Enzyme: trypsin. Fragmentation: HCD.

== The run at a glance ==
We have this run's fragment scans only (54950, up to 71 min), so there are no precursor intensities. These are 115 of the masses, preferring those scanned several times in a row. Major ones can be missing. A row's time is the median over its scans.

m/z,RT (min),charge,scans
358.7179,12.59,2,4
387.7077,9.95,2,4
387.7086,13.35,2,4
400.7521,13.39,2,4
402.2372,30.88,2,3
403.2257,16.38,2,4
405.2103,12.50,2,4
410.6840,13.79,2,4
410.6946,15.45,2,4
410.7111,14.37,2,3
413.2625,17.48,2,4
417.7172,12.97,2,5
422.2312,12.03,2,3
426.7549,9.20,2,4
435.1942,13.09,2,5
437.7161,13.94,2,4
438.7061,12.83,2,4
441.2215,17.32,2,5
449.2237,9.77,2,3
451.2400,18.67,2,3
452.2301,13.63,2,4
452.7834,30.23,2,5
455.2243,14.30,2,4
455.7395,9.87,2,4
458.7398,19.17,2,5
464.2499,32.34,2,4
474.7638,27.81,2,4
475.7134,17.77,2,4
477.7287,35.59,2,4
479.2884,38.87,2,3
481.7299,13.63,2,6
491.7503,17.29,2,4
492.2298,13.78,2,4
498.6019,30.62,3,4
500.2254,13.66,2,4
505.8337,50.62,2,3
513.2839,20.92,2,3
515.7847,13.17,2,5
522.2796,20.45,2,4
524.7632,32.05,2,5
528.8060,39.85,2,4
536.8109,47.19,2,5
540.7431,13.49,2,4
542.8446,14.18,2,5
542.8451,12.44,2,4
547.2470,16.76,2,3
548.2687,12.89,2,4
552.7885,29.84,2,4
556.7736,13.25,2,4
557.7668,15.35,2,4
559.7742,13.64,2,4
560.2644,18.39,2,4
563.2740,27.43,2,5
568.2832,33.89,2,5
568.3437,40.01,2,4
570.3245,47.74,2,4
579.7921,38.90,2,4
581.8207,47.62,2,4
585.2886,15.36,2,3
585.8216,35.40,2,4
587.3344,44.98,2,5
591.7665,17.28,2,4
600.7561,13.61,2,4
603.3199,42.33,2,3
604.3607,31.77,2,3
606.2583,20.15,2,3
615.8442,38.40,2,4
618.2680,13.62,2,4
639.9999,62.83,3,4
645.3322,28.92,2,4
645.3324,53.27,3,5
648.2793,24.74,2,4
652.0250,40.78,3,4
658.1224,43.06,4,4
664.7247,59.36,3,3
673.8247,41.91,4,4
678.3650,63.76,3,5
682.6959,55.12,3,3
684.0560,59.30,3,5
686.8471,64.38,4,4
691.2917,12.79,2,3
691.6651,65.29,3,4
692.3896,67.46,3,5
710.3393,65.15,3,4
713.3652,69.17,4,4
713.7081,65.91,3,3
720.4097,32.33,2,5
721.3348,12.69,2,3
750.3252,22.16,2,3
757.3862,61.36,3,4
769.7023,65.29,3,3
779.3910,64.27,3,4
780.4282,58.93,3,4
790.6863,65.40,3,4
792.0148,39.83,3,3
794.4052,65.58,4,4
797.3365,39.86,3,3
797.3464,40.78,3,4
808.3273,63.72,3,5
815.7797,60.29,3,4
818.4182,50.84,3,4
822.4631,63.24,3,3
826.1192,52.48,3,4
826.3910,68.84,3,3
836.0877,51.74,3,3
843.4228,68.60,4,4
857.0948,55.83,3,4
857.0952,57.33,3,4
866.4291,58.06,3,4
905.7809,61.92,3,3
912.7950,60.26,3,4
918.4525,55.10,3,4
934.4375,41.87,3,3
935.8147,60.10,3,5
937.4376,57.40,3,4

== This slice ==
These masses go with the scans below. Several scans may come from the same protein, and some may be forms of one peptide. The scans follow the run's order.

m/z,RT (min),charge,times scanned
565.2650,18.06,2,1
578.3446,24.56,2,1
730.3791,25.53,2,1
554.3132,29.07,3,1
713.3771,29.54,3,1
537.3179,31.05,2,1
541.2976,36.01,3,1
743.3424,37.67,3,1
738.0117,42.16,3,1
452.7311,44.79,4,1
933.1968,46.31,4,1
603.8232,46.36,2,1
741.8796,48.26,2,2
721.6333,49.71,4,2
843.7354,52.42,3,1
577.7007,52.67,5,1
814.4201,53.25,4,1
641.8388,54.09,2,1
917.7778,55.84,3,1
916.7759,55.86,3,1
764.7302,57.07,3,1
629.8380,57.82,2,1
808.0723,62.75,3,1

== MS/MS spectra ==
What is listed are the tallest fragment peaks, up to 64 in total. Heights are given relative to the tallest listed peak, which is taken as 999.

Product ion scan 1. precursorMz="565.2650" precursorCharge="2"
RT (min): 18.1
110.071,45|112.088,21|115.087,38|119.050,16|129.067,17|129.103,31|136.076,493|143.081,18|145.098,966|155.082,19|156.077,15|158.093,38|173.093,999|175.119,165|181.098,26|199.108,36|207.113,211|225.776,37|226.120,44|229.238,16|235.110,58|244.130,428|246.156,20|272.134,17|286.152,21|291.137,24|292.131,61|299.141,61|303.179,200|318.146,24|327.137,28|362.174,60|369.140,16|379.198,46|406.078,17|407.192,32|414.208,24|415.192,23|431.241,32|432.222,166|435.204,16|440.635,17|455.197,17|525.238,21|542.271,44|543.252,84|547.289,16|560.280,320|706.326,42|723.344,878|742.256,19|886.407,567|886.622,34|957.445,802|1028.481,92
Suggested sequence: TAAYYQQ[+0.9840]GAR (almost certain, 98%)
Assignments:
| m/z | ion |
|---|---|
| 112.088 | R-NH3 immonium |
| 115.087 | int AA-CO |
| 129.067 | int GA |
| 136.076 | Y immonium |
| 143.081 | int AA |
| 145.098 | a2 |
| 155.082 | b2-H2O |
| 158.093 | y1-NH3 |
| 173.093 | b2 |
| 175.119 | y1 |
| 207.113 | int AY-CO |
| 226.120 | b3-H2O |
| 235.110 | int AY |
| 244.130 | b3 |
| 246.156 | y2 |
| 272.134 | y5-NH3++ |
| 286.152 | y3-NH3 |
| 292.131 | int YQ |
| 299.141 | int YY-CO |
| 303.179 | y3 |
| 327.137 | int YY |
| 362.174 | y6++ |
| 379.198 | a4 |
| 407.192 | b4 |
| 414.208 | y4-H2O |
| 415.192 | y4-NH3 |
| 432.222 | y4 |
| 455.197 | int YYQ |
| 543.252 | y5-NH3 |
| 560.280 | y5 |
| 723.344 | y6 |
| 886.407 | y7 |
| 957.445 | y8 |
| 1028.481 | y9 |

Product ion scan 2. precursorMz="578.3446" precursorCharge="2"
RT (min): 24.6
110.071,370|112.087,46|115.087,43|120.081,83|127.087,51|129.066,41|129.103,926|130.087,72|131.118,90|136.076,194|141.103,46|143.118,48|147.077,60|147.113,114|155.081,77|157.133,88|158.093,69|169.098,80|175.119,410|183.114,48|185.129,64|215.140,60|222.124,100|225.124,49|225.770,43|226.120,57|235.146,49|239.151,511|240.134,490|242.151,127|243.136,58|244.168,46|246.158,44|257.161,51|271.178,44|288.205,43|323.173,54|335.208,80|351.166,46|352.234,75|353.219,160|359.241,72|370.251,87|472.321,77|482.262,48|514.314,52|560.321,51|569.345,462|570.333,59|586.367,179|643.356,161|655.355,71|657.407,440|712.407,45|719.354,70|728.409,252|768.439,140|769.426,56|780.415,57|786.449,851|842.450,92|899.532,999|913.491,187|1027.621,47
Suggested sequence: QKIEANLALR (almost certain, 99%)
Assignments:
| m/z | ion |
|---|---|
| 112.087 | R-NH3 immonium |
| 157.133 | int LA-CO |
| 158.093 | y1-NH3 |
| 175.119 | y1 |
| 185.129 | int LA |
| 215.140 | int IE-CO |
| 225.124 | int IE-H2O |
| 239.151 | b2-H2O |
| 240.134 | b2-NH3 |
| 243.136 | int IE |
| 257.161 | b2 |
| 271.178 | y2-NH3 |
| 288.205 | y2 |
| 352.234 | b3-H2O |
| 353.219 | b3-NH3 |
| 359.241 | y3 |
| 370.251 | b3 |
| 472.321 | y4 |
| 482.262 | b4-NH3 |
| 514.314 | y9++ |
| 569.345 | precursor-H2O++ |
| 570.333 | b5 |
| 586.367 | y5 |
| 657.407 | y6 |
| 768.439 | y7-H2O |
| 769.426 | y7-NH3 |
| 780.415 | b7-NH3 |
| 786.449 | y7 |
| 899.532 | y8 |
| 1027.621 | y9 |

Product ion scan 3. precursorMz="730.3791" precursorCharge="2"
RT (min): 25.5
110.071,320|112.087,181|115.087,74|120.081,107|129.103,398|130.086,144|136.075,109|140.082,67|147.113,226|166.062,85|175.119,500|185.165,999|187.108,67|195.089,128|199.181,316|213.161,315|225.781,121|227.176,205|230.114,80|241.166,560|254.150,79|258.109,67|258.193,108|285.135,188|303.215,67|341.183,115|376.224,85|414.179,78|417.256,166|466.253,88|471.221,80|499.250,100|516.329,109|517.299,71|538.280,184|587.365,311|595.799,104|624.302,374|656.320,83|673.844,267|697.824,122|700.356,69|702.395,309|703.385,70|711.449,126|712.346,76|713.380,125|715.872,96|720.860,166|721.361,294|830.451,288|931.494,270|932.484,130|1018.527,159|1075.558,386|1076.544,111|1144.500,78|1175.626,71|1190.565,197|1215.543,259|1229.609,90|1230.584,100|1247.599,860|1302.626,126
Suggested sequence: IVGDGSTQDAVNKR (almost certain, 99%)
Assignments:
| m/z | ion |
|---|---|
| 112.087 | R-NH3 immonium |
| 175.119 | y1 |
| 185.165 | a2 |
| 213.161 | b2 |
| 230.114 | int TQ |
| 303.215 | y2 |
| 417.256 | y3 |
| 466.253 | y8++ |
| 516.329 | y4 |
| 538.280 | y10++ |
| 587.365 | y5 |
| 595.799 | y11++ |
| 624.302 | y12++ |
| 673.844 | y13++ |
| 702.395 | y6 |
| 721.361 | precursor-H2O++ |
| 830.451 | y7 |
| 931.494 | y8 |
| 1018.527 | y9 |
| 1075.558 | y10 |
| 1190.565 | y11 |
| 1229.609 | y12-H2O |
| 1230.584 | y12-NH3 |
| 1247.599 | y12 |

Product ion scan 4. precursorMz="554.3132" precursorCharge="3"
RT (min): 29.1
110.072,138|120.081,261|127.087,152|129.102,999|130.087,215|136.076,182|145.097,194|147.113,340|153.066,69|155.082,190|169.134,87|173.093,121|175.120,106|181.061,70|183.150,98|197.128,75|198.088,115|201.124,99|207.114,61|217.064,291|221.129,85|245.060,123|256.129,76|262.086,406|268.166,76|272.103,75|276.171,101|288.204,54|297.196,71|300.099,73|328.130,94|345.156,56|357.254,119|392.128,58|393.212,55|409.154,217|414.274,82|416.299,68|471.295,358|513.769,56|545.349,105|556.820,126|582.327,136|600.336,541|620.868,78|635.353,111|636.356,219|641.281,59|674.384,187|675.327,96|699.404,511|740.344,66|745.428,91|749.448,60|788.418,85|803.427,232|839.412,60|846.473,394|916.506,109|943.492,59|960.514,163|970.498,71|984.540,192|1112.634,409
Suggested sequence: ATTFKPVLEEELRK (almost certain, 99%)
Assignments:
| m/z | ion |
|---|---|
| 120.081 | F immonium |
| 129.102 | y1-H2O |
| 130.087 | y1-NH3 |
| 145.097 | a2 |
| 147.113 | y1 |
| 155.082 | b2-H2O |
| 173.093 | b2 |
| 256.129 | b3-H2O |
| 393.212 | y6-H2O++ |
| 416.299 | y3 |
| 556.820 | y9++ |
| 620.868 | y10++ |
| 674.384 | y5 |
| 745.428 | b7 |
| 803.427 | y6 |
| 916.506 | y7 |
| 1112.634 | y9 |
Probable co-eluting peptide: M[+15.9949]NFVEGGPIK, charge 2, m/z 554.28; its peaks: b2 262.086, b3 409.154, y4 414.274, y5 471.295, y6 600.336, y7 699.404, y8 846.473, y9 960.514

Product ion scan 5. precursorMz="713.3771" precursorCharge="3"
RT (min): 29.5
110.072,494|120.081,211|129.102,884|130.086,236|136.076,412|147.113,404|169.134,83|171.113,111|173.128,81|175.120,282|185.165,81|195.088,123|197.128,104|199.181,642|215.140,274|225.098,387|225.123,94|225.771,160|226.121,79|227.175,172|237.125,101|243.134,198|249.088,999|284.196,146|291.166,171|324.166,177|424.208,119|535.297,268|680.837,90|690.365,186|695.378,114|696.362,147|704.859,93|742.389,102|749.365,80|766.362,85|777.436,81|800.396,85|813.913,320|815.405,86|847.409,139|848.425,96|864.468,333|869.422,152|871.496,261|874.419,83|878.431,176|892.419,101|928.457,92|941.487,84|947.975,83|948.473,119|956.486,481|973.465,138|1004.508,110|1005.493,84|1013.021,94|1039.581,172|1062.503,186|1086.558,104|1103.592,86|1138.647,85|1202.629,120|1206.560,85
Suggested sequence: IIGVEPTESNVLSGGKPGPHK and a sodium ion in place of a proton (+21.982 Da), position not fixed by the fragments (highly likely, 90%)
Assignments:
| m/z | ion |
|---|---|
| 110.072 | H immonium |
| 129.102 | y1-H2O |
| 130.086 | y1-NH3 |
| 147.113 | y1 |
| 199.181 | a2 |
| 227.175 | b2 |
| 284.196 | b3 |
| 535.297 | y5 |
| 777.436 | y8 |
| 813.913 | y16++ |
| 864.468 | y9 |
| 869.422 | y17-H2O++ |
| 878.431 | y17++ |
| 947.975 | y19-NH3++ |
| 948.473 | b9 |
| 956.486 | y19++ |
| 1004.508 | y20-NH3++ |
| 1013.021 | y20++ |
| 1062.503 | b10 |

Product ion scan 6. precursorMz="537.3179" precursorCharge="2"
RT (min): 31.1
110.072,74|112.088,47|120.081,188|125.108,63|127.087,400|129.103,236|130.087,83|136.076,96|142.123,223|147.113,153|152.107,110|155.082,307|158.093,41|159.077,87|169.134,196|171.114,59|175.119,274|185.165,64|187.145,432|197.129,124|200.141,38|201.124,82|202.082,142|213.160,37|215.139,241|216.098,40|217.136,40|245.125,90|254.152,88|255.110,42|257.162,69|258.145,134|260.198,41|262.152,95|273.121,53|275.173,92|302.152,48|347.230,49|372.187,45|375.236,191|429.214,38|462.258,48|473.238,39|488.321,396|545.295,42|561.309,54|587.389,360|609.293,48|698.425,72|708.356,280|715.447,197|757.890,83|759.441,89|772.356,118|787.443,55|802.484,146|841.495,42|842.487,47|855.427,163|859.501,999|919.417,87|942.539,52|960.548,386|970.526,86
Suggested sequence: LTGSQVLLSR (almost certain, 99%)
Assignments:
| m/z | ion |
|---|---|
| 112.088 | R-NH3 immonium |
| 158.093 | y1-NH3 |
| 159.077 | int TG |
| 175.119 | y1 |
| 185.165 | int VL-CO |
| 187.145 | a2 |
| 197.129 | b2-H2O |
| 201.124 | int LS |
| 213.160 | int VL |
| 215.139 | b2 |
| 216.098 | int SQ |
| 245.125 | y2-NH3 |
| 254.152 | b3-H2O |
| 255.110 | int GSQ-H2O |
| 262.152 | y2 |
| 273.121 | int GSQ |
| 372.187 | int GSQV |
| 375.236 | y3 |
| 488.321 | y4 |
| 587.389 | y5 |
| 698.425 | y6-NH3 |
| 715.447 | y6 |
| 802.484 | y7 |
| 841.495 | y8-H2O |
| 859.501 | y8 |
| 942.539 | y9-H2O |
| 960.548 | y9 |
Probable co-eluting peptide: GPFYM[+15.9949]DSLK, charge 2, m/z 537.25; its peaks: y1 147.113, b2 155.082, y2 260.198, b3 302.152, y3 347.230, y4 462.258, y5 609.293, y6 772.356

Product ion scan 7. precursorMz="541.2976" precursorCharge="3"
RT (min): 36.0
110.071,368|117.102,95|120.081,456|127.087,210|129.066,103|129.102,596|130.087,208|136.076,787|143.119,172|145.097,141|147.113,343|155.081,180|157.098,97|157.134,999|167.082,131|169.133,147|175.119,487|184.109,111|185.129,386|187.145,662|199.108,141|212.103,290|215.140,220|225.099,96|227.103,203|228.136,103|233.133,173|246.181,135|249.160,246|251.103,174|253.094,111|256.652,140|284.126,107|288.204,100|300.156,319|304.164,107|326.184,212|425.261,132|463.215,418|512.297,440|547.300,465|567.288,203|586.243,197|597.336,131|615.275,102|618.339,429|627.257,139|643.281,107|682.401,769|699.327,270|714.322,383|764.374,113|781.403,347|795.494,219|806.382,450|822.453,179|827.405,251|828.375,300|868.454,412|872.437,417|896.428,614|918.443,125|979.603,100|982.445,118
Suggested sequence: VQDHYALLGLSHLR (almost certain, 99%)
Assignments:
| m/z | ion |
|---|---|
| 110.071 | H immonium |
| 136.076 | Y immonium |
| 175.119 | y1 |
| 228.136 | b2 |
| 256.652 | y4++ |
| 288.204 | y2 |
| 425.261 | y3 |
| 512.297 | y4 |
| 643.281 | b5 |
| 682.401 | y6 |
| 714.322 | b6 |
| 795.494 | y7 |
| 827.405 | b7 |
| 979.603 | y9 |

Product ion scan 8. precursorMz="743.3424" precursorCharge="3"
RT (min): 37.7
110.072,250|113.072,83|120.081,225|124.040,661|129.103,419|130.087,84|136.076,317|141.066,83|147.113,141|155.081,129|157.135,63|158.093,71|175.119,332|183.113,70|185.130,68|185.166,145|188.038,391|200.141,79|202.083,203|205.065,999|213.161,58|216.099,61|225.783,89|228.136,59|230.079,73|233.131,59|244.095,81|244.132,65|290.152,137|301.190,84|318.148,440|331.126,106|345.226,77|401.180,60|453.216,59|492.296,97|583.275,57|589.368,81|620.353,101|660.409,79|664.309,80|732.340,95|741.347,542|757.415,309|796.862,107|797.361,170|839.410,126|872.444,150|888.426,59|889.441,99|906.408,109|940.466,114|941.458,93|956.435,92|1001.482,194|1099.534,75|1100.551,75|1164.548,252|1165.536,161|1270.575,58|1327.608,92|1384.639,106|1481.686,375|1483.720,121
Suggested sequence: GM[+15.9949]IVSNEPGYYEDHQFGIR (almost certain, 99%)
Assignments:
| m/z | ion |
|---|---|
| 110.072 | H immonium |
| 120.081 | F immonium |
| 136.076 | Y immonium |
| 141.066 | b2-CH4SO |
| 155.081 | int PG |
| 158.093 | y1-NH3 |
| 175.119 | y1 |
| 185.166 | int IV-CO |
| 202.083 | int SN |
| 205.065 | b2 |
| 213.161 | int IV |
| 216.099 | int NE-CO |
| 244.095 | int NE |
| 290.152 | a3 |
| 318.148 | b3 |
| 331.126 | int SNE |
| 345.226 | y3 |
| 492.296 | y4 |
| 620.353 | y5 |
| 664.309 | y10++ |
| 732.340 | y12-H2O++ |
| 741.347 | y12++ |
| 757.415 | y6 |
| 796.862 | y13-H2O++ |
| 797.361 | y13-NH3++ |
| 872.444 | y7 |
| 906.408 | y15++ |
| 1001.482 | y8 |
| 1164.548 | y9 |
| 1327.608 | y10 |
| 1384.639 | y11 |
| 1481.686 | y12 |

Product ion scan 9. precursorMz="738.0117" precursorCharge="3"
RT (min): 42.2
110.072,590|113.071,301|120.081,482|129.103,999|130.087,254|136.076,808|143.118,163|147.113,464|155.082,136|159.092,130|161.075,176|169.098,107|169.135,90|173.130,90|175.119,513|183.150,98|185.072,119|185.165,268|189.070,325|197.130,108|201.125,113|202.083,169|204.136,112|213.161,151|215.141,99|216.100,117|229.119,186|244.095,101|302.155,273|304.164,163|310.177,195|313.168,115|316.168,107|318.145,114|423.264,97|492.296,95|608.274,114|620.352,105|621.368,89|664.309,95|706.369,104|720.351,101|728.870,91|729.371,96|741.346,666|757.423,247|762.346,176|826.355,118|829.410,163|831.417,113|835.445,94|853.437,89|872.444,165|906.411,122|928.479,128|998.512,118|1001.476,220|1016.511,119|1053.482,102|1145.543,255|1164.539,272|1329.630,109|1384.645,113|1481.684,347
Relative to scan 8, this peptide measures about 15.99 Da lighter. Recurring here: scan 8's y7, y8, y9, y10++, y11, y12, y12++ and y15++. Moved by the same mass: that scan's b2 to 189.070, b3 to 302.155.
Suggested sequence: GMIVSNEPGYYEDHQFGIR (almost certain, 99%)
Assignments:
| m/z | ion |
|---|---|
| 110.072 | H immonium |
| 120.081 | F immonium |
| 136.076 | Y immonium |
| 155.082 | int PG |
| 161.075 | a2 |
| 175.119 | y1 |
| 185.165 | int IV-CO |
| 189.070 | b2 |
| 202.083 | int SN |
| 213.161 | int IV |
| 216.100 | int NE-CO |
| 244.095 | int NE |
| 302.155 | b3 |
| 318.145 | int PGY |
| 492.296 | y4 |
| 620.352 | y5 |
| 664.309 | y10++ |
| 741.346 | y12++ |
| 757.423 | y6 |
| 872.444 | y7 |
| 906.411 | y15++ |
| 1001.476 | y8 |
| 1164.539 | y9 |
| 1384.645 | y11 |
| 1481.684 | y12 |

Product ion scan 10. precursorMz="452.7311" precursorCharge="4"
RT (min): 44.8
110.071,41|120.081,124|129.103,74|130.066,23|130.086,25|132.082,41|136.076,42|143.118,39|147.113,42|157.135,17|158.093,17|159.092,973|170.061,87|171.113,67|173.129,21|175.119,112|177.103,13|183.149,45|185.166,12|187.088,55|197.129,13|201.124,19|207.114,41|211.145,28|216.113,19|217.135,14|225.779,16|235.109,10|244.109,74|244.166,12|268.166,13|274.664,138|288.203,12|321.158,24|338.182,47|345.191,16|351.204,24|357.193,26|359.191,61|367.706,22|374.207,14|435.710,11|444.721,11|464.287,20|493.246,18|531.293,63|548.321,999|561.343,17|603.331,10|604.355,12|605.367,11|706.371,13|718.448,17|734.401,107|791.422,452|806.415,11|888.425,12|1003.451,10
Suggested sequence: MRELDKDPFDPLGFK (highly likely, 90%)
Assignments:
| m/z | ion |
|---|---|
| 120.081 | F immonium |
| 129.103 | y1-H2O |
| 130.086 | y1-NH3 |
| 147.113 | y1 |
| 351.204 | y3 |
| 435.710 | b7-H2O++ |
| 444.721 | b7++ |
| 464.287 | y4 |
| 493.246 | b8++ |
| 561.343 | y5 |
| 806.415 | y7-NH3 |
| 888.425 | b7 |

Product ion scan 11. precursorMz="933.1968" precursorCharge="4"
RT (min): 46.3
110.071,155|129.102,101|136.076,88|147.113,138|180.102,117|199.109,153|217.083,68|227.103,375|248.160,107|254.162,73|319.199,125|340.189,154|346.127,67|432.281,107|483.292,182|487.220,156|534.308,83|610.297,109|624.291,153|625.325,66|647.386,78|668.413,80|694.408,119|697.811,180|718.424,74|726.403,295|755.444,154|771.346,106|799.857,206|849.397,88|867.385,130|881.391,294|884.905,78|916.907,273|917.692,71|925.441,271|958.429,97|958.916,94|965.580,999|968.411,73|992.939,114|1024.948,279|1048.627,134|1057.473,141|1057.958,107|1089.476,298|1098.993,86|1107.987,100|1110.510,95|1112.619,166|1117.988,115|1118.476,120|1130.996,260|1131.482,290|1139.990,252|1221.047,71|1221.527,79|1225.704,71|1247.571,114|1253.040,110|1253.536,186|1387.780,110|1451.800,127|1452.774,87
Suggested sequence: RPEEIGAGDQGHM[+15.9949]FGYATDETPELM[+15.9949]PLSHVLATK (almost certain, 99%)
Assignments:
| m/z | ion |
|---|---|
| 110.071 | H immonium |
| 129.102 | y1-H2O |
| 136.076 | Y immonium |
| 147.113 | y1 |
| 199.109 | int TP |
| 217.083 | int TD |
| 227.103 | int PE |
| 248.160 | y2 |
| 254.162 | b2 |
| 319.199 | y3 |
| 340.189 | int PEL |
| 346.127 | int TDE |
| 432.281 | y4 |
| 483.292 | y9++ |
| 534.308 | int PLSHV |
| 624.291 | b12++ |
| 625.325 | b5 |
| 647.386 | int PLSHVL |
| 668.413 | y6 |
| 694.408 | y13-CH4SO++ |
| 697.811 | b13++ |
| 726.403 | y13++ |
| 755.444 | y7 |
| 771.346 | b14++ |
| 799.857 | b15++ |
| 881.391 | b16++ |
| 916.907 | b17++ |
| 925.441 | b9 |
| 958.429 | b18-H2O++ |
| 958.916 | b18-NH3++ |
| 965.580 | y9 |
| 1024.948 | b19++ |
| 1089.476 | b20++ |
| 1110.510 | b11 |
| 1112.619 | y10 |
| 1130.996 | b21-H2O++ |
| 1131.482 | b21-NH3++ |
| 1139.990 | b21++ |
| 1225.704 | y11 |
| 1247.571 | b12 |
| 1253.040 | b23++ |
| 1253.536 | b23++ isotope |
| 1451.800 | y13 |

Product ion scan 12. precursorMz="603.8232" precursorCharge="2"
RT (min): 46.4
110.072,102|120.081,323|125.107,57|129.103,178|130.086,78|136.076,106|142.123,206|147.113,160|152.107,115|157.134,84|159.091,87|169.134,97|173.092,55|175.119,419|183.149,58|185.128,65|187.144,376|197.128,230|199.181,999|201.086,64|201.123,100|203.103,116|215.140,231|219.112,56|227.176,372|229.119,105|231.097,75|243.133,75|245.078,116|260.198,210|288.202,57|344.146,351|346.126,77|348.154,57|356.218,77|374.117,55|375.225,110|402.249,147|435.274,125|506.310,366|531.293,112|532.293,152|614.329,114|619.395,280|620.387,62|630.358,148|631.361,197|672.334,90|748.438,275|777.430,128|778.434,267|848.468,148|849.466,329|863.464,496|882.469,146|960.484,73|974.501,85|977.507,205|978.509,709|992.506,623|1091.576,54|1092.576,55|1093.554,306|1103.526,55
Suggested sequence: LTEDEIAFIR (almost certain, 99%)
Assignments:
| m/z | ion |
|---|---|
| 120.081 | F immonium |
| 175.119 | y1 |
| 187.144 | a2 |
| 197.128 | b2-H2O |
| 215.140 | b2 |
| 288.202 | y2 |
| 346.126 | int TED |
| 435.274 | y3 |
| 506.310 | y4 |
| 619.395 | y5 |
| 748.438 | y6 |
| 863.464 | y7 |
| 974.501 | y8-H2O |
| 992.506 | y8 |
| 1093.554 | y9 |
Probable co-eluting peptide: LIEAFVEQVR, charge 2, m/z 602.34; its peaks: b2 227.176, b3 356.218, y3 402.249, y4 531.293, y5 630.358, y6 777.430, y7 848.468, y8 977.507

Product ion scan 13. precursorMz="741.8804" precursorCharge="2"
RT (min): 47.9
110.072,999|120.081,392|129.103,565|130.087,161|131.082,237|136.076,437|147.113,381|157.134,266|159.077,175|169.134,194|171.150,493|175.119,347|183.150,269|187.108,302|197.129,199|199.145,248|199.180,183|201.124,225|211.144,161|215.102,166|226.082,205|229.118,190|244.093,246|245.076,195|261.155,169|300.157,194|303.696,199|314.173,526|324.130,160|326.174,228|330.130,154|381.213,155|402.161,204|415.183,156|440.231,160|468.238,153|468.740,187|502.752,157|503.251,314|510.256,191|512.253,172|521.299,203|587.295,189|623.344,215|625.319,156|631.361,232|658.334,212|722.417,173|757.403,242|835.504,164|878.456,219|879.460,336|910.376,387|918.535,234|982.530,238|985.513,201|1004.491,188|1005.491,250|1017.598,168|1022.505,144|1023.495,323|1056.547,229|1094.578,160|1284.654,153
Suggested sequence: SANEVM[+15.9949]LVIEAYK (almost certain, 99%)
Assignments:
| m/z | ion |
|---|---|
| 129.103 | y1-H2O |
| 130.087 | y1-NH3 |
| 131.082 | a2 |
| 136.076 | Y immonium |
| 147.113 | y1 |
| 159.077 | b2 |
| 381.213 | y3 |
| 402.161 | b4 |
| 510.256 | y4 |
| 623.344 | y5 |
| 722.417 | y6 |
| 835.504 | y7 |
| 918.535 | y8-CH4SO |
| 982.530 | y8 |
| 1017.598 | y9-CH4SO |

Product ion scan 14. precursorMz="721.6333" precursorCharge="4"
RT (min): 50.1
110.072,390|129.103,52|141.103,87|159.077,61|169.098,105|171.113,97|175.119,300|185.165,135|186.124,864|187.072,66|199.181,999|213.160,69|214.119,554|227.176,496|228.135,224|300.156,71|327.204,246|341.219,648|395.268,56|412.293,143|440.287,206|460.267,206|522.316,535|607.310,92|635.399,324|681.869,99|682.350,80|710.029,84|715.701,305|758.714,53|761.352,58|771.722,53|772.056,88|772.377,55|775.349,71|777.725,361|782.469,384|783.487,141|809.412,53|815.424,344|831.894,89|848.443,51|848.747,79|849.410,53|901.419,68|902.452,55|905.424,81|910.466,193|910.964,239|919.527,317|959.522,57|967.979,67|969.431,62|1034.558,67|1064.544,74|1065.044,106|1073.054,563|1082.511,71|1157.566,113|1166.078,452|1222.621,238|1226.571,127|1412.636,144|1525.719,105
Suggested sequence: IINVIGEPIDERGDINTDHFLPIHR (almost certain, 99%)
Assignments:
| m/z | ion |
|---|---|
| 110.072 | H immonium |
| 159.077 | int GE-CO |
| 171.113 | int IG |
| 175.119 | y1 |
| 185.165 | int VI-CO |
| 186.124 | int NV-CO |
| 187.072 | int GE |
| 199.181 | a2 |
| 213.160 | int VI |
| 214.119 | int NV |
| 227.176 | b2 |
| 228.135 | int IN |
| 300.156 | int IGE |
| 327.204 | int INV |
| 341.219 | b3 |
| 412.293 | a4 |
| 440.287 | b4 |
| 460.267 | y7++ |
| 522.316 | y4 |
| 607.310 | y15+++ |
| 635.399 | y5 |
| 681.869 | y11++ |
| 715.701 | y18+++ |
| 758.714 | y19+++ |
| 777.725 | y20+++ |
| 782.469 | y6 |
| 815.424 | y21+++ |
| 848.443 | y22+++ |
| 910.466 | y15++ |
| 910.964 | y15++ isotope |
| 919.527 | y7 |
| 967.979 | y16++ |
| 1034.558 | y8 |
| 1064.544 | y18-NH3++ |
| 1065.044 | y18-NH3++ isotope |
| 1073.054 | y18++ |
| 1157.566 | y20-NH3++ |
| 1166.078 | y20++ |
| 1222.621 | y21++ |

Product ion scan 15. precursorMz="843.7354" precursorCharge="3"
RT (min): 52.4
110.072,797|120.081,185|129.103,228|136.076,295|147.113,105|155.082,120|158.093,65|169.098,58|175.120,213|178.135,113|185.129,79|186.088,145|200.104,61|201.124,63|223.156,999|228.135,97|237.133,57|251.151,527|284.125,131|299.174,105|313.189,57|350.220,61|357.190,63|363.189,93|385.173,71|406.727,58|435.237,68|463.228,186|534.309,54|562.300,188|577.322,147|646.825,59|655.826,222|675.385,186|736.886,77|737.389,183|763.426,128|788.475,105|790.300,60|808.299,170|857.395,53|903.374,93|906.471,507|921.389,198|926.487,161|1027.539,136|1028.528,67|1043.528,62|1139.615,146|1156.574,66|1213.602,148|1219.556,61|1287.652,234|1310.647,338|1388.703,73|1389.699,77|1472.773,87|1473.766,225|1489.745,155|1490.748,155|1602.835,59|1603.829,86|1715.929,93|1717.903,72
Suggested sequence: ISM[+15.9949]SEEDLLNAPGETYSVTLSEK (almost certain, 99%)
Assignments:
| m/z | ion |
|---|---|
| 129.103 | y1-H2O |
| 136.076 | Y immonium |
| 147.113 | y1 |
| 201.124 | b2 |
| 284.125 | int PGE |
| 299.174 | int LNA |
| 363.189 | y3 |
| 385.173 | int PGET |
| 577.322 | y5 |
| 646.825 | y12-H2O++ |
| 655.826 | y12++ |
| 763.426 | y7 |
| 790.300 | b7-H2O |
| 808.299 | b7 |
| 857.395 | b8-CH4SO |
| 903.374 | b8-H2O |
| 921.389 | b8 |
| 926.487 | y8 |
| 1027.539 | y9 |
| 1156.574 | y10 |
| 1213.602 | y11 |
| 1219.556 | b11 |
| 1310.647 | y12 |
Probable co-eluting peptide: HIPDLHVLITTPFHPAYVTAER, charge 3, m/z 843.12; its peaks: y1 175.120, b2 251.151, y8 906.471, y9 1043.528, y11 1287.652, y12 1388.703, y13 1489.745, y14 1602.835

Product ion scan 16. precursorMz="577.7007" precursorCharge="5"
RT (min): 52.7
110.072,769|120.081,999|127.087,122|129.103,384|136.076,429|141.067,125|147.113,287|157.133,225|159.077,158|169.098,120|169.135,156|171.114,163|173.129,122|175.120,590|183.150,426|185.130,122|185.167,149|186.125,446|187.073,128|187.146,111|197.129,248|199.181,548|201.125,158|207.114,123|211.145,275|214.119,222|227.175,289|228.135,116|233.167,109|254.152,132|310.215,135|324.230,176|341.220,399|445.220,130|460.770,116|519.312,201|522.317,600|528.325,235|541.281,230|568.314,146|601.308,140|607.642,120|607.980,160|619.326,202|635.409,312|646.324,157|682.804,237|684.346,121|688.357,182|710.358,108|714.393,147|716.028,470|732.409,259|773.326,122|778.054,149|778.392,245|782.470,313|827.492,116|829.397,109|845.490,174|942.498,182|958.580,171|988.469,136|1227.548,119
Against scan 14, this peptide measures about 0.96 Da heavier. The peaks in common include scan 14's b2, b3, y1, y4, y5 and y6. Shifted by that mass, divided by the ion's charge: scan 14's y15+++ to 607.642, y18+++ to 716.028, y20+++ to 778.054.
Suggested sequence: IINVIGEPIDERGDIN[+0.9840]TDHFLPIHR (about even, 60%); else IINVIGEPIDERGDINTDHFLPIHR at M+1 (less likely, 10%)
The 1 Da shift has two readings: isotope or deamidation.
Assignments (best match):
| m/z | ion |
|---|---|
| 110.072 | H immonium |
| 120.081 | F immonium |
| 175.120 | y1 |
| 199.181 | a2 |
| 227.175 | b2 |
| 324.230 | int LPI |
| 341.220 | b3 |
| 522.317 | y4 |
| 607.642 | y15+++ |
| 607.980 | y15+++ isotope |
| 635.409 | y5 |
| 716.028 | y18+++ |
| 778.054 | y20+++ |
| 778.392 | y20+++ isotope |
| 782.470 | y6 |

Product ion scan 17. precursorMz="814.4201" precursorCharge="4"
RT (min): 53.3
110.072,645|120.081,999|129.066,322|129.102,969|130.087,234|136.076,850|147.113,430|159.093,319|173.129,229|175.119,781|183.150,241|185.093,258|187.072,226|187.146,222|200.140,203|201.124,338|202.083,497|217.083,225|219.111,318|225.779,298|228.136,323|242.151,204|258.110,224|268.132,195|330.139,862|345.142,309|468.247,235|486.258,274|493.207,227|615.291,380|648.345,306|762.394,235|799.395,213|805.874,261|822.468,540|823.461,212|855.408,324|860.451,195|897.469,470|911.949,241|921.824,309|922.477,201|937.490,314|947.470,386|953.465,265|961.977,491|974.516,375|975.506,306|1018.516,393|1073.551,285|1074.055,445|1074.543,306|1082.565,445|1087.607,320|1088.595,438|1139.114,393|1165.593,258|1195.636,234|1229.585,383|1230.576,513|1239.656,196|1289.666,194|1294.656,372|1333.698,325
Suggested sequence: SNQYPSTSLIQIEGVNTKEEVDWYLGKR (highly likely, 90%)
Assignments:
| m/z | ion |
|---|---|
| 136.076 | Y immonium |
| 159.093 | W immonium |
| 175.119 | y1 |
| 202.083 | b2 |
| 330.139 | b3 |
| 486.258 | int KEEV |
| 493.207 | b4 |
| 762.394 | y12++ |
| 822.468 | y6 |
| 860.451 | y14-NH3++ |
| 897.469 | y15++ |
| 937.490 | y7 |
| 953.465 | y16-NH3++ |
| 961.977 | y16++ |
| 1018.516 | y17++ |
| 1073.551 | y18-H2O++ |
| 1074.055 | y18-NH3++ |
| 1082.565 | y18++ |
| 1139.114 | y19++ |
| 1165.593 | y9 |
| 1195.636 | y20++ |
| 1289.666 | y22++ |
| 1294.656 | y10 |

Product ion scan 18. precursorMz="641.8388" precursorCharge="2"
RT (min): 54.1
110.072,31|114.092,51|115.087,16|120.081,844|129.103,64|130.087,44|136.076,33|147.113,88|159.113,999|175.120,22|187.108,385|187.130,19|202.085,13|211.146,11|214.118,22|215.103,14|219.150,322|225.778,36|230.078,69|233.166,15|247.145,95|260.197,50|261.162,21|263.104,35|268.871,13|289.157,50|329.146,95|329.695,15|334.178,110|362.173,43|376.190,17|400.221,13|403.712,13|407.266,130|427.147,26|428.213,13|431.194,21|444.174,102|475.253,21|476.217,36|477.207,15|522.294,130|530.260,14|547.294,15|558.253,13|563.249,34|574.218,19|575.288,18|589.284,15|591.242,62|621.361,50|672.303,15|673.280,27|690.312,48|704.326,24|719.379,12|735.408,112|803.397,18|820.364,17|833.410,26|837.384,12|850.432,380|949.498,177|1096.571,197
Suggested sequence: SVFVDNVDFLK (almost certain, 99%)
Assignments:
| m/z | ion |
|---|---|
| 120.081 | F immonium |
| 129.103 | y1-H2O |
| 130.087 | y1-NH3 |
| 147.113 | y1 |
| 159.113 | a2 |
| 187.108 | b2 |
| 214.118 | int NV |
| 215.103 | int VD |
| 219.150 | int VF-CO |
| 230.078 | int DN |
| 233.166 | int FL-CO |
| 247.145 | int VF |
| 260.197 | y2 |
| 261.162 | int FL |
| 263.104 | int DF |
| 329.146 | int VDN |
| 334.178 | b3 |
| 362.173 | int FVD |
| 376.190 | int DFL |
| 407.266 | y3 |
| 428.213 | int VDNV |
| 444.174 | int DNVD |
| 475.253 | y8++ |
| 476.217 | int FVDN |
| 522.294 | y4 |
| 530.260 | b5-H2O |
| 621.361 | y5 |
| 735.408 | y6 |
| 833.410 | y7-NH3 |
| 850.432 | y7 |
| 949.498 | y8 |
| 1096.571 | y9 |

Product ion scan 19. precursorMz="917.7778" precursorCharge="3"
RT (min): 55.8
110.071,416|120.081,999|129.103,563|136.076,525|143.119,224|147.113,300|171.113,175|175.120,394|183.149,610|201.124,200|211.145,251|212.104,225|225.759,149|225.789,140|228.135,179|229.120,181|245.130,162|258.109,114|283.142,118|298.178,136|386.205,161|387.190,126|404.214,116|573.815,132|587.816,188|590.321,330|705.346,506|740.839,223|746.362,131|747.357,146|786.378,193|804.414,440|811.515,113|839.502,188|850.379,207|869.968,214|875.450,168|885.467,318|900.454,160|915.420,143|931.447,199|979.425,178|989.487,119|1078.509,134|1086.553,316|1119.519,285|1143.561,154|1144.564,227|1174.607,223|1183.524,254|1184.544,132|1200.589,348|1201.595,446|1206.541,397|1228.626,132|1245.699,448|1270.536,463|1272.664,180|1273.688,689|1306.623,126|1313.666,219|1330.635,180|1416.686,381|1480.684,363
Suggested sequence: AVGSTGMAAGQFLDLEGGPNAVDSVQEK at M+3 (almost certain, 98%)
Assignments:
| m/z | ion |
|---|---|
| 120.081 | F immonium |
| 129.103 | y1-H2O |
| 143.119 | a2 |
| 147.113 | y1 |
| 171.113 | b2 |
| 212.104 | int GGP |
| 228.135 | b3 |
| 283.142 | int PNA |
| 386.205 | y3-H2O |
| 387.190 | y3-NH3 |
| 404.214 | y3 |
| 590.321 | y5 |
| 705.346 | y6 |
| 746.362 | b9 |
| 804.414 | y7 |
| 875.450 | y8 |
| 900.454 | y17-H2O++ |
| 931.447 | b11 |
| 989.487 | y9 |
| 1078.509 | b12 |
| 1086.553 | y10 |
| 1143.561 | y11 |
| 1144.564 | y11 isotope |
| 1200.589 | y12 |
| 1201.595 | y12 isotope |
| 1306.623 | b14 |
| 1330.635 | y27-NH3++ |

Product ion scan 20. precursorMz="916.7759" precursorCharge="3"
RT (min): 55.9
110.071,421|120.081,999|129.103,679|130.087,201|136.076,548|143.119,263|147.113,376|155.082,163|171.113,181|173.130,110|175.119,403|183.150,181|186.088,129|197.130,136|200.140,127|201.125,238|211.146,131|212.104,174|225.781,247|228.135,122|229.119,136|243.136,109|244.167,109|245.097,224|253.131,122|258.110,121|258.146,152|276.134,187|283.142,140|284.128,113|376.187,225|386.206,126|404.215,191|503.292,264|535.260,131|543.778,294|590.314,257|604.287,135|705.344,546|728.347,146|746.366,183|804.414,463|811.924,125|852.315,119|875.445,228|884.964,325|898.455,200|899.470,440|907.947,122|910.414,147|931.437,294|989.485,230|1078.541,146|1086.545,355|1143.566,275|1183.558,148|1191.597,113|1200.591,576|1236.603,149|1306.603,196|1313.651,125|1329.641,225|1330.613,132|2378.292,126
Suggested sequence: AVGSTGMAAGQFLDLEGGPNAVDSVQEK (almost certain, 99%)
Assignments:
| m/z | ion |
|---|---|
| 120.081 | F immonium |
| 129.103 | y1-H2O |
| 130.087 | y1-NH3 |
| 143.119 | a2 |
| 147.113 | y1 |
| 155.082 | int GP |
| 171.113 | b2 |
| 186.088 | int GQ |
| 200.140 | a3 |
| 201.125 | int LD-CO |
| 212.104 | int PN |
| 228.135 | b3 |
| 229.119 | int LD |
| 243.136 | y4-H2O++ |
| 258.110 | int QE |
| 258.146 | y2-H2O |
| 276.134 | int QF |
| 283.142 | int PNA |
| 376.187 | int FLD |
| 386.206 | y3-H2O |
| 404.215 | y3 |
| 503.292 | y4 |
| 535.260 | y10-NH3++ |
| 543.778 | y10++ |
| 590.314 | y5 |
| 604.287 | b7 |
| 705.344 | y6 |
| 728.347 | b9-H2O |
| 804.414 | y7 |
| 875.445 | y8 |
| 931.437 | b11 |
| 989.485 | y9 |
| 1086.545 | y10 |
| 1143.566 | y11 |
| 1183.558 | y12-NH3 |
| 1191.597 | b13 |
| 1200.591 | y12 |
| 1306.603 | b14 |
| 1329.641 | y13 |
| 1330.613 | y27-NH3++ |

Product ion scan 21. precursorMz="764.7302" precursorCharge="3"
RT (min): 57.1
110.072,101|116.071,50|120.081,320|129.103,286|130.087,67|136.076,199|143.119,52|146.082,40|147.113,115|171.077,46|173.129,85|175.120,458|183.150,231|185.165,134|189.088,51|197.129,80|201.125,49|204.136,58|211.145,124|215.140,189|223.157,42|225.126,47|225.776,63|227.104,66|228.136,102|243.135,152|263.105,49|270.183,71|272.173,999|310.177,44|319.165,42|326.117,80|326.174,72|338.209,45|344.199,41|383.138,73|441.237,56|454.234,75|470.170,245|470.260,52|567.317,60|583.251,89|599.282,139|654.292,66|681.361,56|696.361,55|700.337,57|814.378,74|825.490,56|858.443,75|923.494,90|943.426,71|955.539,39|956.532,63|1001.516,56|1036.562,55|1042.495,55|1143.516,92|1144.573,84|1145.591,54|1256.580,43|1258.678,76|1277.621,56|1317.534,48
Suggested sequence: ELINPEVQIITVENTPDDPR (almost certain, 99%)
Assignments:
| m/z | ion |
|---|---|
| 175.120 | y1 |
| 215.140 | a2 |
| 225.126 | b2-H2O |
| 243.135 | b2 |
| 272.173 | y2 |
| 326.174 | int PEV |
| 338.209 | b3-H2O |
| 454.234 | int INPE |
| 470.260 | b4 |
| 567.317 | b5 |
| 599.282 | y5 |
| 696.361 | b6 |
| 700.337 | y6 |
| 814.378 | y7 |
| 923.494 | b8 |
| 943.426 | y8 |
| 1036.562 | b9 |
| 1042.495 | y9 |
| 1143.516 | y10 |

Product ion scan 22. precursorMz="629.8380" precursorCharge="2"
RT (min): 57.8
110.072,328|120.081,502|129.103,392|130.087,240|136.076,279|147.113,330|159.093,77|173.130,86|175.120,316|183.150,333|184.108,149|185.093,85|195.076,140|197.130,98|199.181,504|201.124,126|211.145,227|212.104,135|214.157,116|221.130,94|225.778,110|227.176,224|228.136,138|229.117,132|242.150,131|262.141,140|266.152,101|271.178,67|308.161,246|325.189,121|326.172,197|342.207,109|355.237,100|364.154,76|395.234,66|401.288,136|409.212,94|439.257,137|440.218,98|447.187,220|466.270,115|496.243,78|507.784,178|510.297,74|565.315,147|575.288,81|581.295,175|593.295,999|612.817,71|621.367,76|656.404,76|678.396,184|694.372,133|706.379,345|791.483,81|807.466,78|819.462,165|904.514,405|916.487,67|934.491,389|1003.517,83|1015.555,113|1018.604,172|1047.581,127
Suggested sequence: NPLDILPSFDK (almost certain, 99%)
Assignments:
| m/z | ion |
|---|---|
| 120.081 | F immonium |
| 129.103 | y1-H2O |
| 130.087 | y1-NH3 |
| 147.113 | y1 |
| 184.108 | a2 |
| 195.076 | b2-NH3 |
| 212.104 | b2 |
| 262.141 | y2 |
| 308.161 | b3-NH3 |
| 325.189 | b3 |
| 326.172 | int PLD |
| 409.212 | y3 |
| 439.257 | int PLDI |
| 440.218 | b4 |
| 447.187 | int PSFD |
| 496.243 | y4 |
| 575.288 | y5-H2O |
| 593.295 | y5 |
| 706.379 | y6 |
| 819.462 | y7 |
| 916.487 | y8-H2O |
| 934.491 | y8 |
| 1047.581 | y9 |
Probable co-eluting peptide: QLLNILGAVYR, charge 2, m/z 630.38; its peaks: y1 175.120, b2 242.150, b3 355.237, y5 565.315, y6 678.396, y7 791.483, y9 1018.604

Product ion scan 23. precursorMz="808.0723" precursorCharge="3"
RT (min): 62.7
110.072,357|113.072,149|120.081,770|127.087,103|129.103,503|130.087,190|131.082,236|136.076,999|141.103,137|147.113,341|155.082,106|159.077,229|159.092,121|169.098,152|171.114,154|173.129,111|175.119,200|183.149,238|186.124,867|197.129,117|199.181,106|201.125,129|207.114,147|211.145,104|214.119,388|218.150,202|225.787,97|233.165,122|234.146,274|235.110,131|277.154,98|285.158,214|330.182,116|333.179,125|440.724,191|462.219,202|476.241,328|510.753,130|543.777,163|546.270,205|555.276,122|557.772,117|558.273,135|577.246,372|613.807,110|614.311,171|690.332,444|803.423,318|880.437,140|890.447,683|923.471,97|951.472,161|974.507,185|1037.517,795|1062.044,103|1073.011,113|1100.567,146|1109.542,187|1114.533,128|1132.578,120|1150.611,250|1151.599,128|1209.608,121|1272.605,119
Suggested sequence: GTPM[+15.9949]RPGPIDAYLFSLIDEDAK (almost certain, 99%)
Assignments:
| m/z | ion |
|---|---|
| 120.081 | F immonium |
| 127.087 | int PG-CO |
| 129.103 | y1-H2O |
| 130.087 | y1-NH3 |
| 131.082 | a2 |
| 136.076 | Y immonium |
| 147.113 | y1 |
| 155.082 | int PG |
| 159.077 | b2 |
| 183.149 | int PI-CO |
| 201.125 | y2-NH3 |
| 207.114 | int AY-CO |
| 211.145 | int PI |
| 218.150 | y2 |
| 235.110 | int AY |
| 277.154 | int YL |
| 333.179 | y3 |
| 462.219 | y4 |
| 510.753 | b10-H2O++ |
| 546.270 | b11-H2O++ |
| 555.276 | b11++ |
| 577.246 | y5 |
| 690.332 | y6 |
| 803.423 | y7 |
| 890.447 | y8 |
| 923.471 | b9 |
| 974.507 | b10-CH4SO |
| 1037.517 | y9 |
| 1100.567 | y20-CH4SO++ |
| 1109.542 | b11 |
| 1132.578 | y20++ |
| 1150.611 | y10 |
| 1272.605 | b12 |

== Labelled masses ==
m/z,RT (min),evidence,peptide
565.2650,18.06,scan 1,TAAYYQQ[+0.9840]GAR
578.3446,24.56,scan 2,QKIEANLALR
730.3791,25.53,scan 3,IVGDGSTQDAVNKR
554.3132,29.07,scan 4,ATTFKPVLEEELRK
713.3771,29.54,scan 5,"IIGVEPTESNVLSGGKPGPHK plus a sodium ion in place of a proton (+21.982 Da), site not determined"
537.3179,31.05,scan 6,LTGSQVLLSR
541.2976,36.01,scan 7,VQDHYALLGLSHLR
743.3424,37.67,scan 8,GM[+15.9949]IVSNEPGYYEDHQFGIR
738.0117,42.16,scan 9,GMIVSNEPGYYEDHQFGIR
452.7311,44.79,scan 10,MRELDKDPFDPLGFK
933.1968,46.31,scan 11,RPEEIGAGDQGHM[+15.9949]FGYATDETPELM[+15.9949]PLSHVLATK
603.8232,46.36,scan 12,LTEDEIAFIR
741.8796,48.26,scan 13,SANEVM[+15.9949]LVIEAYK
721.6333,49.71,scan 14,IINVIGEPIDERGDINTDHFLPIHR
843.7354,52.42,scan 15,ISM[+15.9949]SEEDLLNAPGETYSVTLSEK
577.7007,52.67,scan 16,IINVIGEPIDERGDIN[+0.9840]TDHFLPIHR (uncertain)
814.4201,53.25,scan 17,SNQYPSTSLIQIEGVNTKEEVDWYLGKR
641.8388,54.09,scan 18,SVFVDNVDFLK
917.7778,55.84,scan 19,AVGSTGMAAGQFLDLEGGPNAVDSVQEK at M+3
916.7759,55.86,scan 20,AVGSTGMAAGQFLDLEGGPNAVDSVQEK
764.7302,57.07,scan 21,ELINPEVQIITVENTPDDPR
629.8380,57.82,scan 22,NPLDILPSFDK
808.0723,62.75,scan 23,GTPM[+15.9949]RPGPIDAYLFSLIDEDAK